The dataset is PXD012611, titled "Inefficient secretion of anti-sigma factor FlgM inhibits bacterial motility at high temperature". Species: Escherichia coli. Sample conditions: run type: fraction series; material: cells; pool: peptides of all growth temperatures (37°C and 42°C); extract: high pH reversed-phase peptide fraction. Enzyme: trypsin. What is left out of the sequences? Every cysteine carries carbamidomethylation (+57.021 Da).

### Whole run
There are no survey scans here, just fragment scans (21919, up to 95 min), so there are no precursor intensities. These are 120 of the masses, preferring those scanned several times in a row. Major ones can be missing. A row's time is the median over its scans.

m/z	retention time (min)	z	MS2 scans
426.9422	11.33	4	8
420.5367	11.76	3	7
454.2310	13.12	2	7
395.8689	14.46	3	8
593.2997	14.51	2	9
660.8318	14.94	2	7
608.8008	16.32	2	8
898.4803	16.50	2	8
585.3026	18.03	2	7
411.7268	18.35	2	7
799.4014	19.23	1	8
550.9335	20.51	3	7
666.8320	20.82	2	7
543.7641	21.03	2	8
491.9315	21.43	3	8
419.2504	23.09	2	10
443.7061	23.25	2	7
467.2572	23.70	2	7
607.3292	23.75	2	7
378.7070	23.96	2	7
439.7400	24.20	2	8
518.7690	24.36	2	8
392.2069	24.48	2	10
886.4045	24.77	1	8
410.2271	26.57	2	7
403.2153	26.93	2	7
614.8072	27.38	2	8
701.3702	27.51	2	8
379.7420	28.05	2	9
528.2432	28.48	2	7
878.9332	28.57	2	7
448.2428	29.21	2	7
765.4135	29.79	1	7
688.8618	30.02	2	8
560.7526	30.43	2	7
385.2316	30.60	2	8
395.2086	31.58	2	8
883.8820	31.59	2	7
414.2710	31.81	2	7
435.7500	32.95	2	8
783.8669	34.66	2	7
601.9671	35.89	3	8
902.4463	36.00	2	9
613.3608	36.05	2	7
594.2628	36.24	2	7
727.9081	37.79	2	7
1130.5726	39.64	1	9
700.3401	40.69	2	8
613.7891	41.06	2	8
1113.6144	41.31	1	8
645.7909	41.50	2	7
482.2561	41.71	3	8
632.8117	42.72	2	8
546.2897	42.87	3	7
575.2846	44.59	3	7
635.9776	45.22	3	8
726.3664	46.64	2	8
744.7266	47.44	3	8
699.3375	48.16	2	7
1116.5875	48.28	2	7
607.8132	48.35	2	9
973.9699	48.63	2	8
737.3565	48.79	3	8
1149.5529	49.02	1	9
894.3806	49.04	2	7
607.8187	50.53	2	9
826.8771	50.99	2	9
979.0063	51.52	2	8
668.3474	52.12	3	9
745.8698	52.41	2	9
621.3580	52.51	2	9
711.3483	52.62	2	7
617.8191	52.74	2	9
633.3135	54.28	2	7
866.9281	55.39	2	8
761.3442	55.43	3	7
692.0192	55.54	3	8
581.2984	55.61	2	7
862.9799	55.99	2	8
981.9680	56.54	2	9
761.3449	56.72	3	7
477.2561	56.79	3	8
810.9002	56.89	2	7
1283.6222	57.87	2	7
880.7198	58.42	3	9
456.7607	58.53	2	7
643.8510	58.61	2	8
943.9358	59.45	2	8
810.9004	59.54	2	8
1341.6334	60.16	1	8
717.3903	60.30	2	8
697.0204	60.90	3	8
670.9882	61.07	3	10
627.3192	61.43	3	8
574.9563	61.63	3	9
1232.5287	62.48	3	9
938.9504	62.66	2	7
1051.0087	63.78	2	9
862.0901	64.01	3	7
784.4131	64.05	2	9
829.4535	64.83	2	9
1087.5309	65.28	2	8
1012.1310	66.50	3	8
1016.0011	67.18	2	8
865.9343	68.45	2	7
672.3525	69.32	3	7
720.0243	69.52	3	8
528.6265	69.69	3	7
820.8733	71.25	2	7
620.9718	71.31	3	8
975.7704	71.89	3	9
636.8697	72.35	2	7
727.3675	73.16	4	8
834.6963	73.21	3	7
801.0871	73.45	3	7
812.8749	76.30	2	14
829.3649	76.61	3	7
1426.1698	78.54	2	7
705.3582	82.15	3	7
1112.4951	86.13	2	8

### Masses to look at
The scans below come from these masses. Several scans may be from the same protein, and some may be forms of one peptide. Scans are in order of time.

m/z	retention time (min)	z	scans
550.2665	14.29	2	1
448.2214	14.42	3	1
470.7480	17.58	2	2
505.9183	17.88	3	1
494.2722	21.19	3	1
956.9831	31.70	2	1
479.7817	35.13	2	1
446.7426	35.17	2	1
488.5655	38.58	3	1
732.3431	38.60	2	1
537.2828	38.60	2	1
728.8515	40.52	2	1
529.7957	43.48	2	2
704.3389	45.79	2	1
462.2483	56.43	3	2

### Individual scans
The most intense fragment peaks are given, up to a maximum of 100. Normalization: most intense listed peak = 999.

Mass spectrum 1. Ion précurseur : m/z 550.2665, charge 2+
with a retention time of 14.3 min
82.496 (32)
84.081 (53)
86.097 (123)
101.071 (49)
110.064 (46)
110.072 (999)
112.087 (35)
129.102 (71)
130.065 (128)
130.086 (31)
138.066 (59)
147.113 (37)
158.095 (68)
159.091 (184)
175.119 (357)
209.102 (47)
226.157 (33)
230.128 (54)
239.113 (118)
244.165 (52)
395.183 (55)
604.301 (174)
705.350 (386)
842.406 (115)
Best candidate: WAHTSVQDR (0.98)
Source protein: Aldehyde dehydrogenase B (aldB, P37685)
Annotated peaks: Q immonium = 101.071, H immonium = 110.072, R-17 immonium = 112.087, y1-17 = 158.095, W immonium = 159.091, y1 = 175.119, int AH = 209.102, a2 = 230.128, int HT = 239.113, b3 = 395.183, y5 = 604.301, y6 = 705.350, y7 = 842.406

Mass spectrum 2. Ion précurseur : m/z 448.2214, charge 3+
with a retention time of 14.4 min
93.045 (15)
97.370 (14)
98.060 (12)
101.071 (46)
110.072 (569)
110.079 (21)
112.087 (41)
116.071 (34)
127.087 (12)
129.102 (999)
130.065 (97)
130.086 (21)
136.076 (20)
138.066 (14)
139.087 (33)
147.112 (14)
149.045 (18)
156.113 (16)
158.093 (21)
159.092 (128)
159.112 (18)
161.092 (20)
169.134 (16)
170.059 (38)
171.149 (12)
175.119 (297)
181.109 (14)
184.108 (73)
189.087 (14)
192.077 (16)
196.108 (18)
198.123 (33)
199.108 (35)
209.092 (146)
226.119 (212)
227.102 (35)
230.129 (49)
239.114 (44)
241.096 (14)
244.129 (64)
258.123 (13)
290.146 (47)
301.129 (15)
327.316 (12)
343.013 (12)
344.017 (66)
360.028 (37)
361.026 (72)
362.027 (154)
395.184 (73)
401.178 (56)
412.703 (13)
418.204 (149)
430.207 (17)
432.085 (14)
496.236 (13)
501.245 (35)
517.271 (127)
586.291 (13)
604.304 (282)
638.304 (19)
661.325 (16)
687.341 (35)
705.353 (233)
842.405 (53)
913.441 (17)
Compared with scan 1, this peptide measures about 243.12 Da heavier. Recurring here: that scan's y1, y5, y6 and y7. Moved by the same mass: that scan's b3 to 638.304 (b5 here).
Best candidate: DKWAHTSVQDR (0.98)
Source protein: Aldehyde dehydrogenase B (aldB, P37685)
Annotated peaks: Q immonium = 101.071, H immonium = 110.072, R-17 immonium = 112.087, y1-17 = 158.093, W immonium = 159.092, int TS-28 = 161.092, y1 = 175.119, int TS = 189.087, b2-18 = 226.119, b2-17 = 227.102, int WA-28 = 230.129, int HT = 239.114, b2 = 244.129, int WA = 258.123, y2 = 290.146, int WAH = 395.184, y3-17 = 401.178, y7-18(2+) = 412.703, y3 = 418.204, b3 = 430.207, b4 = 501.245, y4 = 517.271, y5-18 = 586.291, y5 = 604.304, b5 = 638.304, y6-18 = 687.341, y6 = 705.353, y7 = 842.405, y8 = 913.441

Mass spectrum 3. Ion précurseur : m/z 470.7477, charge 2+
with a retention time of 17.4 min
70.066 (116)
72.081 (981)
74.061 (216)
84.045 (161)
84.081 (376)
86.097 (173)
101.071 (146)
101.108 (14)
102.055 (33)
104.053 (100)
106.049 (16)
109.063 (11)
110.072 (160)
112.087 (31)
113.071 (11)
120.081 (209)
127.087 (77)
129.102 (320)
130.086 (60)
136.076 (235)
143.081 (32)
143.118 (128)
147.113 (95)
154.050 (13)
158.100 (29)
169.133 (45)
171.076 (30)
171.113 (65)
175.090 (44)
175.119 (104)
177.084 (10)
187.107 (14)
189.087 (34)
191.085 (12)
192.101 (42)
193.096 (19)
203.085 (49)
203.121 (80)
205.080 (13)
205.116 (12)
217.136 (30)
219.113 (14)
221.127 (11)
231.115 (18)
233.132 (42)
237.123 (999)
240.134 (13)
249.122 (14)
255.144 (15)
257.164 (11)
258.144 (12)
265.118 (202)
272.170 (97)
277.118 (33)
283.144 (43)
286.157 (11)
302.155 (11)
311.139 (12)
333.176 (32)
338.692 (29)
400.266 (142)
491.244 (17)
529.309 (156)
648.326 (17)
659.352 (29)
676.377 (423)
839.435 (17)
Best candidate: TYFEKPR (0.99)
Source protein: Phospho-2-dehydro-3-deoxyheptonate aldolase, Trp-sensitive (aroH, Q8X5W4)
Annotated peaks: P immonium = 70.066, a1 = 74.061, E-18 immonium = 84.045, K-17 immonium = 84.081, K immonium = 101.108, E immonium = 102.055, R-17 immonium = 112.087, F immonium = 120.081, Y immonium = 136.076, y1 = 175.119, a2 = 237.123, int EK-18 = 240.134, int FE-28 = 249.122, y2-17 = 255.144, int EK = 258.144, b2 = 265.118, y2 = 272.170, int FE = 277.118, int YF-28 = 283.144, int YF = 311.139, y5(2+) = 338.692, y3 = 400.266, y4 = 529.309, y5-17 = 659.352, y5 = 676.377, y6 = 839.435

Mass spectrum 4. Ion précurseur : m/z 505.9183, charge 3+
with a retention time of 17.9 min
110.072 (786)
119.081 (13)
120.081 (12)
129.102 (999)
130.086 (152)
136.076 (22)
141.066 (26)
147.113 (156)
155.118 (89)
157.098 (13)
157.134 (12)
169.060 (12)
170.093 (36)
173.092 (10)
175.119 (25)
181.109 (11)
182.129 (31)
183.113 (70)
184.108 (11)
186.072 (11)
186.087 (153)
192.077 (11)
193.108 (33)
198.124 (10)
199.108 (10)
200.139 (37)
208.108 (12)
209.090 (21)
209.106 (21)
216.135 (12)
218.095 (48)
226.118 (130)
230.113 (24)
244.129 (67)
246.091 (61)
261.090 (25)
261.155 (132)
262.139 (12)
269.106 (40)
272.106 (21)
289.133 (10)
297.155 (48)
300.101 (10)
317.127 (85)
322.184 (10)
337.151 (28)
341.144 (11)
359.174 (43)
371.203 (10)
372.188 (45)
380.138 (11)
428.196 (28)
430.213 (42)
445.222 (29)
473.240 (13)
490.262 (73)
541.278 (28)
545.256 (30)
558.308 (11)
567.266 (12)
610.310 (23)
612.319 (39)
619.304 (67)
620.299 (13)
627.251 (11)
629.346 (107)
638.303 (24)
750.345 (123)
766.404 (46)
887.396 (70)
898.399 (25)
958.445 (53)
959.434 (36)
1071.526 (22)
Best candidate: KANMLAHMETQNK (0.99)
Source protein: Periplasmic chaperone Spy (spy, Q8XDZ4)
Annotated peaks: H immonium = 110.072, y1-18 = 129.102, y1-17 = 130.086, y1 = 147.113, b2-18 = 182.129, b2-17 = 183.113, int AN = 186.087, b2 = 200.139, int NM-28 = 218.095, int TQ = 230.113, y2-17 = 244.129, int NM = 246.091, int ME = 261.090, y2 = 261.155, int HM = 269.106, b3-17 = 297.155, int ANM = 317.127, int NML = 359.174, y3-18 = 371.203, y3-17 = 372.188, b4-17 = 428.196, int ANML = 430.213, b4 = 445.222, y4-17 = 473.240, y4 = 490.262, b5-17 = 541.278, b5 = 558.308, b6-17 = 612.319, y5 = 619.304, b6 = 629.346, y6 = 750.345, b7 = 766.404, y7 = 887.396, y8 = 958.445, y9 = 1071.526

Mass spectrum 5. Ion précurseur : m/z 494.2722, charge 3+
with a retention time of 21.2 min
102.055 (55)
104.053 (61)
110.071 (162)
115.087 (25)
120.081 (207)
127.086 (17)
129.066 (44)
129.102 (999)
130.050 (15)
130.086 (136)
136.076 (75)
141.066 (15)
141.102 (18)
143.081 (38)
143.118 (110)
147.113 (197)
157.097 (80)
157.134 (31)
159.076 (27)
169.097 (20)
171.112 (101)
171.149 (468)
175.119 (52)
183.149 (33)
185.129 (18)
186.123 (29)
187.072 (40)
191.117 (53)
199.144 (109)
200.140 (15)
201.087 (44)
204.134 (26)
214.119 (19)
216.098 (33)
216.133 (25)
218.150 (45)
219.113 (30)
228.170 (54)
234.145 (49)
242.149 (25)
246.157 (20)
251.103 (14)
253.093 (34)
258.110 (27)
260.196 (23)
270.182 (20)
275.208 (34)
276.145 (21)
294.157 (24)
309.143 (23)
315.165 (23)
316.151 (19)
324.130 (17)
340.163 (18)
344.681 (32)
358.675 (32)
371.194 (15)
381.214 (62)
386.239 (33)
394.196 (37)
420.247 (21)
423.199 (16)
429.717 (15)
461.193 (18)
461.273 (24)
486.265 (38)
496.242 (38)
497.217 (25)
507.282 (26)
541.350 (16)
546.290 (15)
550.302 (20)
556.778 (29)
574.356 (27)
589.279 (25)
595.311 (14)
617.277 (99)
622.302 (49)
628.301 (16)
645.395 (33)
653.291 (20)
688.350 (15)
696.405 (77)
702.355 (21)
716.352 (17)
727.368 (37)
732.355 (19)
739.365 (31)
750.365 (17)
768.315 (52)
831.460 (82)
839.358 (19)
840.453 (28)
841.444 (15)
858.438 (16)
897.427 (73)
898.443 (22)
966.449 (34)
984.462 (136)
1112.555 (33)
Best candidate: VVAVKSGTGSVDYAK (0.99)
Source protein: Glutamine-binding periplasmic protein (glnH, P0AEQ5)
Annotated peaks: y1-18 = 129.102, y1-17 = 130.086, Y immonium = 136.076, y1 = 147.113, a2 = 171.149, b2 = 199.144, y2-18 = 200.140, int GTG = 216.098, y2 = 218.150, b3 = 270.182, y3 = 381.214, int AVKS = 386.239, y4 = 496.242, y11(2+) = 556.778, y5 = 595.311, y7 = 739.365, y9 = 897.427, y10-18 = 966.449, y10 = 984.462, y11 = 1112.555

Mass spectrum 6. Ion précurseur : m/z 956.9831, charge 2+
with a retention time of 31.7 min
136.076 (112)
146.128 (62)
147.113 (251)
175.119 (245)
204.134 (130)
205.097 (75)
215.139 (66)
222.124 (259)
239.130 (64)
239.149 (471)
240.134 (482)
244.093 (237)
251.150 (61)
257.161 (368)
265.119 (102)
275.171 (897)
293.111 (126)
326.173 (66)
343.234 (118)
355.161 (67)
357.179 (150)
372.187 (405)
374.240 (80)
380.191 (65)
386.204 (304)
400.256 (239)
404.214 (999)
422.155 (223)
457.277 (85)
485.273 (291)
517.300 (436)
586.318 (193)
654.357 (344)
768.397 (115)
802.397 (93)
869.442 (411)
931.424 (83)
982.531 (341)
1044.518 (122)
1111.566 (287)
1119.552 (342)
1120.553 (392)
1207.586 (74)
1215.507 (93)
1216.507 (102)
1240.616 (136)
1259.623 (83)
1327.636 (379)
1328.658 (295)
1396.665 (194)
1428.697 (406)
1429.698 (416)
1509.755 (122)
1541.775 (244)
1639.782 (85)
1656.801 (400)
Best candidate: KQDLTSEEITNHIEAGK (0.99)
Source protein: Recombination-associated protein RdgC (rdgC, Q8XEA1)
Annotated peaks: y1 = 147.113, y2 = 204.134, int LT = 215.139, b2-18 = 239.149, b2-17 = 240.134, int QD = 244.093, int HI = 251.150, b2 = 257.161, y3 = 275.171, b3-17 = 355.161, int QDL = 357.179, b3 = 372.187, int HIE = 380.191, y4-18 = 386.204, y4 = 404.214, a4 = 457.277, b4 = 485.273, y5 = 517.300, b5 = 586.318, y6 = 654.357, y7 = 768.397, b7 = 802.397, y8 = 869.442, b8 = 931.424, y9 = 982.531, b9 = 1044.518, y10 = 1111.566, y11 = 1240.616, b11 = 1259.623, y12 = 1327.636, b12 = 1396.665, y13 = 1428.697, y13 iso1 = 1429.698, b13 = 1509.755, y14 = 1541.775, y15-17 = 1639.782, y15 = 1656.801

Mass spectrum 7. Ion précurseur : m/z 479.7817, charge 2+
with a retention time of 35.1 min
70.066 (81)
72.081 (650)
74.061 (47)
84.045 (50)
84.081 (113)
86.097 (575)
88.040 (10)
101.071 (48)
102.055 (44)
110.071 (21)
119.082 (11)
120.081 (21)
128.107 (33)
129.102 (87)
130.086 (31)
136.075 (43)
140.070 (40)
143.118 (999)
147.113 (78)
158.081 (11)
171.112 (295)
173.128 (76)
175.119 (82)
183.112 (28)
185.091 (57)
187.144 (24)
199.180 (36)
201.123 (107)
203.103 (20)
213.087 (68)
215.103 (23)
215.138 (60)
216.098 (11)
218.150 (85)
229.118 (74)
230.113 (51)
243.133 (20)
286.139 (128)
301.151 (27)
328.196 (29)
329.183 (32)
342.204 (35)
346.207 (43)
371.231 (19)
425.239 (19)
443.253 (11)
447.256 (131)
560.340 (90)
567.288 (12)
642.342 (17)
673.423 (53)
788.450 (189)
Best candidate: AVDLLTQAK (0.99)
Source protein: HTH-type transcriptional regulator HexR (hexR, P46118)
Annotated peaks: V immonium = 72.081, T immonium = 74.061, Q-17 immonium = 84.045, K-17 immonium = 84.081, L/I immonium = 86.097, D immonium = 88.040, Q immonium = 101.071, y1-18 = 129.102, y1-17 = 130.086, a2 = 143.118, y1 = 147.113, b2 = 171.112, int LT-28 = 187.144, y2-17 = 201.123, int VD = 215.103, int LT = 215.138, y2 = 218.150, int DL = 229.118, int TQ = 230.113, b3 = 286.139, int TQA = 301.151, y3-18 = 328.196, y3-17 = 329.183, int DLL = 342.204, y3 = 346.207, int DLLT = 443.253, y4 = 447.256, y5 = 560.340, y6 = 673.423, y7 = 788.450

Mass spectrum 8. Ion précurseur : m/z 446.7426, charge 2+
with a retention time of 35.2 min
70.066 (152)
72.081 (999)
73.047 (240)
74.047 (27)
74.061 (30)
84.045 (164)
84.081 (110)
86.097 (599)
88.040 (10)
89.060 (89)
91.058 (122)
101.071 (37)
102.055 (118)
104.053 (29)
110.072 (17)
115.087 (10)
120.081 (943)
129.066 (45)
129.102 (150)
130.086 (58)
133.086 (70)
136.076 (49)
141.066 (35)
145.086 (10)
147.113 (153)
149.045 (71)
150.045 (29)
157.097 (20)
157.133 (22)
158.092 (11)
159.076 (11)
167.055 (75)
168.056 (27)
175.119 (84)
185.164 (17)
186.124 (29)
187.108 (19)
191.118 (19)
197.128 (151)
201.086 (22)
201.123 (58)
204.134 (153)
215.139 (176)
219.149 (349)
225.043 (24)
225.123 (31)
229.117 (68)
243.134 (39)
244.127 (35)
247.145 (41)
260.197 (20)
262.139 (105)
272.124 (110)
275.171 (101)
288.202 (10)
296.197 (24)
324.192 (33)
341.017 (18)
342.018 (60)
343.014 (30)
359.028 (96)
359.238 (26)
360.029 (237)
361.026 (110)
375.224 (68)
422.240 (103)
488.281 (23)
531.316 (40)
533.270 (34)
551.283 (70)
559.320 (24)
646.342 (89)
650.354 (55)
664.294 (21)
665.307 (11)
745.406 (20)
Best candidate: ELVEFAGK (0.99)
Source protein: Pyruvate dehydrogenase [ubiquinone] (poxB, P07003)
Annotated peaks: V immonium = 72.081, E-18 immonium = 84.045, K-17 immonium = 84.081, L/I immonium = 86.097, int AG-28 = 101.071, a1 = 102.055, F immonium = 120.081, int AG = 129.066, y1-18 = 129.102, y1-17 = 130.086, y1 = 147.113, y2-18 = 186.124, y2-17 = 187.108, int VE-28 = 201.123, y2 = 204.134, a2 = 215.139, b2-18 = 225.123, int VE = 229.117, b2 = 243.134, y3 = 275.171, b3-18 = 324.192, y4 = 422.240, y5-18 = 533.270, y5 = 551.283, y6 = 650.354

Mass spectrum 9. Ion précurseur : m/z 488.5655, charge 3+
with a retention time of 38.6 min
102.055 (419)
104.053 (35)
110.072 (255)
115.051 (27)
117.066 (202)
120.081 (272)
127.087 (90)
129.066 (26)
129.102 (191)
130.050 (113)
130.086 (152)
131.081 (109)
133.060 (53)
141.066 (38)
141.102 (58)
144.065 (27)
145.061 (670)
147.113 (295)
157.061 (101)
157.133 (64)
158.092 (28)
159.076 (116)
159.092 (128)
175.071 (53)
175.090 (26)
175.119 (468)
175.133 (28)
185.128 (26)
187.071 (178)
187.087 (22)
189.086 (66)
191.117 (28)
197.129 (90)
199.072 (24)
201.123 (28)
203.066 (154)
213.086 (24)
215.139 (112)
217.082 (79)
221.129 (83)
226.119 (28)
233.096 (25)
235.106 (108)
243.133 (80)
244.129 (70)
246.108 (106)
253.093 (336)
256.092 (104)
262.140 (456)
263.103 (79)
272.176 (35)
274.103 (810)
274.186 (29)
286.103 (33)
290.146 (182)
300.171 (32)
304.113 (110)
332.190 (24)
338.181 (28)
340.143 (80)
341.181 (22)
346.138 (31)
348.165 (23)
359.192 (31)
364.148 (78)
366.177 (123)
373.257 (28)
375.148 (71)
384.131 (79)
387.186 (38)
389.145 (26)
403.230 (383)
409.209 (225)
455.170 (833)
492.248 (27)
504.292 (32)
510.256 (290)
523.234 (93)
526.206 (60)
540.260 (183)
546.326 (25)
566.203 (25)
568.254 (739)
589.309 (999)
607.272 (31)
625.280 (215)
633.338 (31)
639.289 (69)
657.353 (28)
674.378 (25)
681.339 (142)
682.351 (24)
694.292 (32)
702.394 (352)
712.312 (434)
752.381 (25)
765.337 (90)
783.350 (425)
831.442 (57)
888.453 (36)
Best candidate: AMHDIIASDTFDK (0.99)
Source protein: Periplasmic chaperone Spy (spy, Q8XDZ4)
Annotated peaks: M immonium = 104.053, H immonium = 110.072, F immonium = 120.081, y1-18 = 129.102, y1-17 = 130.086, y1 = 147.113, a2 = 175.090, y2-18 = 244.129, int ASD-18 = 256.092, y2 = 262.140, int ASD = 274.103, int SDT-18 = 286.103, int SDT = 304.113, b3 = 340.143, int DTF-18 = 346.138, int DTF = 364.148, int HDI = 366.177, int ASDT = 375.148, int MHD = 384.131, int IASD = 387.186, y3 = 409.209, b4 = 455.170, y4-18 = 492.248, y4 = 510.256, a5 = 540.260, b5 = 568.254, y5-18 = 607.272, y5 = 625.280, b6 = 681.339, y6 = 712.312, b7 = 752.381, y7-18 = 765.337, y7 = 783.350

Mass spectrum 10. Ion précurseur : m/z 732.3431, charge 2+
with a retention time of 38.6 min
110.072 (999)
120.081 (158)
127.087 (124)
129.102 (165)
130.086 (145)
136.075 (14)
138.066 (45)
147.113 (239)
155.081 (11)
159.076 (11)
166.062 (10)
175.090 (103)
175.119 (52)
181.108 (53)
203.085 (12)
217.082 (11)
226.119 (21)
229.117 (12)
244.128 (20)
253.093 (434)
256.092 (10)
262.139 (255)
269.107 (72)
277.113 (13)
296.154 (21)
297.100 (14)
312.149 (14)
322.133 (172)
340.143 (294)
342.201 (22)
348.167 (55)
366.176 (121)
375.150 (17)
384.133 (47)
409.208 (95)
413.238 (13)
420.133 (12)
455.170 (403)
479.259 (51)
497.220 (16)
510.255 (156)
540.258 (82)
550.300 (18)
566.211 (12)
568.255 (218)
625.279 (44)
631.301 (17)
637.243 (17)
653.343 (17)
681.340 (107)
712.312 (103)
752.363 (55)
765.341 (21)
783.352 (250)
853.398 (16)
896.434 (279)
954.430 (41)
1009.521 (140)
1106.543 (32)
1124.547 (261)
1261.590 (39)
Same neutral mass as scan 9, at another charge and at about the same time. The peaks in common include that scan's b6, y1, y2, y3, y4, y5, y6 and y7.
Best candidate: AMHDIIASDTFDK (0.99)
Source protein: Periplasmic chaperone Spy (spy, Q8XDZ4)
Annotated peaks: H immonium = 110.072, F immonium = 120.081, y1-18 = 129.102, y1-17 = 130.086, y1 = 147.113, int AS = 159.076, a2 = 175.090, b2 = 203.085, int DT = 217.082, int DI = 229.117, y2-18 = 244.128, int HD = 253.093, y2 = 262.139, int MH = 269.107, a3 = 312.149, b3-18 = 322.133, b3 = 340.143, int DII = 342.201, int HDI = 366.176, int ASDT = 375.150, int MHD = 384.133, y3 = 409.208, int DIIA = 413.238, b4 = 455.170, int HDII = 479.259, int MHDI = 497.220, y4 = 510.255, a5 = 540.258, b5 = 568.255, y5 = 625.279, y11(2+) = 631.301, a6 = 653.343, b6 = 681.340, y6 = 712.312, y7-18 = 765.341, y7 = 783.352, y8 = 896.434, b9 = 954.430, y9 = 1009.521, y10-18 = 1106.543, y10 = 1124.547, y11 = 1261.590

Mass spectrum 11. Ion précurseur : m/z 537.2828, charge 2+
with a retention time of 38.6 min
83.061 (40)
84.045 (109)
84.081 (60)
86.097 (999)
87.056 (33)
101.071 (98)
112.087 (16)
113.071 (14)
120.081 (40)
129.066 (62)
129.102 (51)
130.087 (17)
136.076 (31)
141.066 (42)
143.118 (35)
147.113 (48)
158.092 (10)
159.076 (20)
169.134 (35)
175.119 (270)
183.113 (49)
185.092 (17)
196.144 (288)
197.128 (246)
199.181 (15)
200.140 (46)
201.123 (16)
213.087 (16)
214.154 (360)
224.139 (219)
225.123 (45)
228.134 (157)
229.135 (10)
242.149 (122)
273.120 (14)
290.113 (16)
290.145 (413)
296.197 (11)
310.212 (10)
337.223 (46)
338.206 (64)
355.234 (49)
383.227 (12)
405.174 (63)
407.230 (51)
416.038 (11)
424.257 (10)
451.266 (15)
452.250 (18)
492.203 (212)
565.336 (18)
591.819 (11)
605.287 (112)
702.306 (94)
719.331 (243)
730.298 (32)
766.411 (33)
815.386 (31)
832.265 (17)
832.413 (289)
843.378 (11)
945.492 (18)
Best candidate: QLLNLSDDR (0.99)
Source protein: HTH-type transcriptional regulator HexR (hexR, P46118)
Annotated peaks: Q-17 immonium = 84.045, L/I immonium = 86.097, N immonium = 87.056, a1 = 101.071, R-17 immonium = 112.087, y1-17 = 158.092, y1 = 175.119, int LS-18 = 183.113, int LN-28 = 200.140, int LS = 201.123, a2 = 214.154, b2-18 = 224.139, b2-17 = 225.123, int LN = 228.134, b2 = 242.149, y2-17 = 273.120, y2 = 290.145, b3-18 = 337.223, b3-17 = 338.206, b3 = 355.234, y3 = 405.174, b4-18 = 451.266, b4-17 = 452.250, y4 = 492.203, b5-17 = 565.336, y5 = 605.287, y6-17 = 702.306, y6 = 719.331, b7-18 = 766.411, y7-17 = 815.386, y7 = 832.413, y8 = 945.492

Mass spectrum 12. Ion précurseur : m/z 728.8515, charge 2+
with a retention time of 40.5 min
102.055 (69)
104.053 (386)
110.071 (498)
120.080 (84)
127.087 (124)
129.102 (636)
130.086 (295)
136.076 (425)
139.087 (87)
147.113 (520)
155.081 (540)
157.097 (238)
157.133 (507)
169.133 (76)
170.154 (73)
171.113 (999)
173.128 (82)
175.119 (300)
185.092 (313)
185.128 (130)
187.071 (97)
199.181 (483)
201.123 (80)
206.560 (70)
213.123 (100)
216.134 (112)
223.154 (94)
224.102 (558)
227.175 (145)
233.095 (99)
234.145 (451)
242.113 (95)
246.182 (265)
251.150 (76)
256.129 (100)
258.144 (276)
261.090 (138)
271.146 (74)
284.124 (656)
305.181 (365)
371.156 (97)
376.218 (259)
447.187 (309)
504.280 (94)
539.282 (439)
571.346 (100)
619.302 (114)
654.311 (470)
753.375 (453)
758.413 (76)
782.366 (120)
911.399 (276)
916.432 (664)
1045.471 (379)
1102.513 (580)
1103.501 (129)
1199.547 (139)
Best candidate: LGSPGEYVDYAASK (0.99)
Source protein: Uncharacterized oxidoreductase YgfF (ygfF, P52037)
Annotated peaks: E immonium = 102.055, int PG-28 = 127.087, y1-18 = 129.102, y1-17 = 130.086, Y immonium = 136.076, y1 = 147.113, int PG = 155.081, int SP-28 = 157.097, b2 = 171.113, int SP = 185.092, int GE = 187.071, y2-18 = 216.134, int GSP-18 = 224.102, y2 = 234.145, int GSP = 242.113, b3 = 258.144, int PGE = 284.124, y3 = 305.181, int SPGE = 371.156, y4 = 376.218, int PGEY = 447.187, y5 = 539.282, y6 = 654.311, y7 = 753.375, y8 = 916.432, y9 = 1045.471, y10 = 1102.513, y11 = 1199.547

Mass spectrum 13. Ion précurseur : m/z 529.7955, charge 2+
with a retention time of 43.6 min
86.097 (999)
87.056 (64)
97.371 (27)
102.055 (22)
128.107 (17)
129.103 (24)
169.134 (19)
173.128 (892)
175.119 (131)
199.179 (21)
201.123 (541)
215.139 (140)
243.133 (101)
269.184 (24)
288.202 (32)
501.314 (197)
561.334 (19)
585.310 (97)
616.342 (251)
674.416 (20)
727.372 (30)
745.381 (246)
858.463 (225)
Best candidate: SLLEDGGVIR (0.99)
Source protein: Recombination-associated protein RdgC (rdgC, Q8XEA1)
Annotated peaks: L/I immonium = 86.097, E immonium = 102.055, a2 = 173.128, y1 = 175.119, b2 = 201.123, int LE-28 = 215.139, int LE = 243.133, y2 = 288.202, y5 = 501.314, y6 = 616.342, y7-18 = 727.372, y7 = 745.381, y8 = 858.463

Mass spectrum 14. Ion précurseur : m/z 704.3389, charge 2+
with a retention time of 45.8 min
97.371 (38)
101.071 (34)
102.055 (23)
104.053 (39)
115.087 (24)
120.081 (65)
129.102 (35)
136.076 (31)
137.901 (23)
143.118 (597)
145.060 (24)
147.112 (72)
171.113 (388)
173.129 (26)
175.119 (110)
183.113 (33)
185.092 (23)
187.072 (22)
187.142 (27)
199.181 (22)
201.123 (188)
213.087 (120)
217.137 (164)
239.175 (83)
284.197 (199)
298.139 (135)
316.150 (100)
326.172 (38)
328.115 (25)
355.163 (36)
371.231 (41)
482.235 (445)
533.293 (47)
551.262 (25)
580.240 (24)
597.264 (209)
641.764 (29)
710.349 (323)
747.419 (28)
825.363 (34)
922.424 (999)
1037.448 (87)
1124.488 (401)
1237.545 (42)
Best candidate: GLISDPDLN[Deamidated]GSYR (0.99)
Source protein: Phospho-2-dehydro-3-deoxyheptonate aldolase, Trp-sensitive (aroH, Q8X5W4)
Annotated peaks: Y immonium = 136.076, a2 = 143.118, int GS = 145.060, b2 = 171.113, int IS-28 = 173.129, y1 = 175.119, int IS-18 = 183.113, int DP-28 = 185.092, int IS = 201.123, int DP = 213.087, b3 = 284.197, int ISD-18 = 298.139, int ISD = 316.150, int PDL = 326.172, int DPD = 328.115, b4 = 371.231, y4 = 482.235, y5-17 = 580.240, y5 = 597.264, y6 = 710.349, y7 = 825.363, y8 = 922.424, y9 = 1037.448, y10 = 1124.488

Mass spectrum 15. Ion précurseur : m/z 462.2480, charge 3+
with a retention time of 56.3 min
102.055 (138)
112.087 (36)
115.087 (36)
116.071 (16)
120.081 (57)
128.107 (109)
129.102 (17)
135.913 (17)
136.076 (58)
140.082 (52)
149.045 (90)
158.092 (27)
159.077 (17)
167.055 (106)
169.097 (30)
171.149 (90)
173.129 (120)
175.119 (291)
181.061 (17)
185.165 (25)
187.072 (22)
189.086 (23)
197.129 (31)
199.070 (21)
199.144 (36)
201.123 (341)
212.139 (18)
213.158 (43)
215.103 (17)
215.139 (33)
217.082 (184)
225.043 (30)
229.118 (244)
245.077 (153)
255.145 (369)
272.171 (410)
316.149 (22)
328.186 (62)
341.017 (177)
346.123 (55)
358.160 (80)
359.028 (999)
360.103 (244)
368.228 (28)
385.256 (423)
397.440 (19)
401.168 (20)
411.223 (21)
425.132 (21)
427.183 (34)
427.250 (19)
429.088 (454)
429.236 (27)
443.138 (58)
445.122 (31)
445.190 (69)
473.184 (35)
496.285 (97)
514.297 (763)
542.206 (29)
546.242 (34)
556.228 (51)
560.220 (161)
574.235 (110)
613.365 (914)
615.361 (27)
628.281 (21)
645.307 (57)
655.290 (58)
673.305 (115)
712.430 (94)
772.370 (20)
Best candidate: VTDEDLVVEIPR (0.99)
Source protein: 2Fe-2S ferredoxin (fdx, P0A9R5)
Annotated peaks: E immonium = 102.055, R-17 immonium = 112.087, y1-17 = 158.092, int VV-28 = 171.149, a2 = 173.129, y1 = 175.119, int LV-28 = 185.165, int TD-28 = 189.086, int TD-18 = 199.070, int VV = 199.144, b2 = 201.123, int LV = 213.158, int TD = 217.082, int DL = 229.118, int DE = 245.077, y2-17 = 255.145, y2 = 272.171, b3 = 316.149, int DLV = 328.186, int TDE = 346.123, int EDL = 358.160, int DED = 360.103, y3-17 = 368.228, y3 = 385.256, b4-18 = 427.183, b4 = 445.190, int DEDL = 473.184, y4-18 = 496.285, y4 = 514.297, b5-18 = 542.206, b5 = 560.220, y5 = 613.365, a6 = 645.307, b6-18 = 655.290, b6 = 673.305, y6 = 712.430, b7 = 772.370

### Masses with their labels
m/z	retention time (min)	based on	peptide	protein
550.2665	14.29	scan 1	WAHTSVQDR	aldB
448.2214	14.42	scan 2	DKWAHTSVQDR	aldB
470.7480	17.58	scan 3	TYFEKPR	aroH
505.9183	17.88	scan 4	KANMLAHMETQNK	spy
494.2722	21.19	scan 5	VVAVKSGTGSVDYAK	glnH
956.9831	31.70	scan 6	KQDLTSEEITNHIEAGK	rdgC
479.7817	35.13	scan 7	AVDLLTQAK	hexR
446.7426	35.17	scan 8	ELVEFAGK	poxB
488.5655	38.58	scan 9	AMHDIIASDTFDK	spy
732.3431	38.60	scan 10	AMHDIIASDTFDK	spy
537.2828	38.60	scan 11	QLLNLSDDR	hexR
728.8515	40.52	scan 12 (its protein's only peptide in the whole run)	LGSPGEYVDYAASK	ygfF (rests on one peptide)
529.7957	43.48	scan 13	SLLEDGGVIR	rdgC
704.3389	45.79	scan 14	GLISDPDLN[Deamidated]GSYR	aroH
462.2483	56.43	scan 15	VTDEDLVVEIPR	fdx

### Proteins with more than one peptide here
- Scans 1 and 2: 2 peptides of Aldehyde dehydrogenase B (aldB, P37685). These scans cover residues 76-86 of its 512 residues.
- Scans 3 and 14: 2 peptides of Phospho-2-dehydro-3-deoxyheptonate aldolase, Trp-sensitive (aroH, Q8X5W4). These scans cover residues 92-98 and 105-117 of its 348 residues.
- Scans 4, 9 and 10: 2 peptides of Periplasmic chaperone Spy (spy, Q8XDZ4). These scans cover residues 86-98 and 113-125 of its 161 residues.
- Scans 6 and 13: 2 peptides of Recombination-associated protein RdgC (rdgC, Q8XEA1). These scans cover residues 199-208 and 211-227 of its 303 residues.
- Scans 7 and 11: 2 peptides of HTH-type transcriptional regulator HexR (hexR, P46118). These scans cover residues 121-129 and 281-289 of its 289 residues.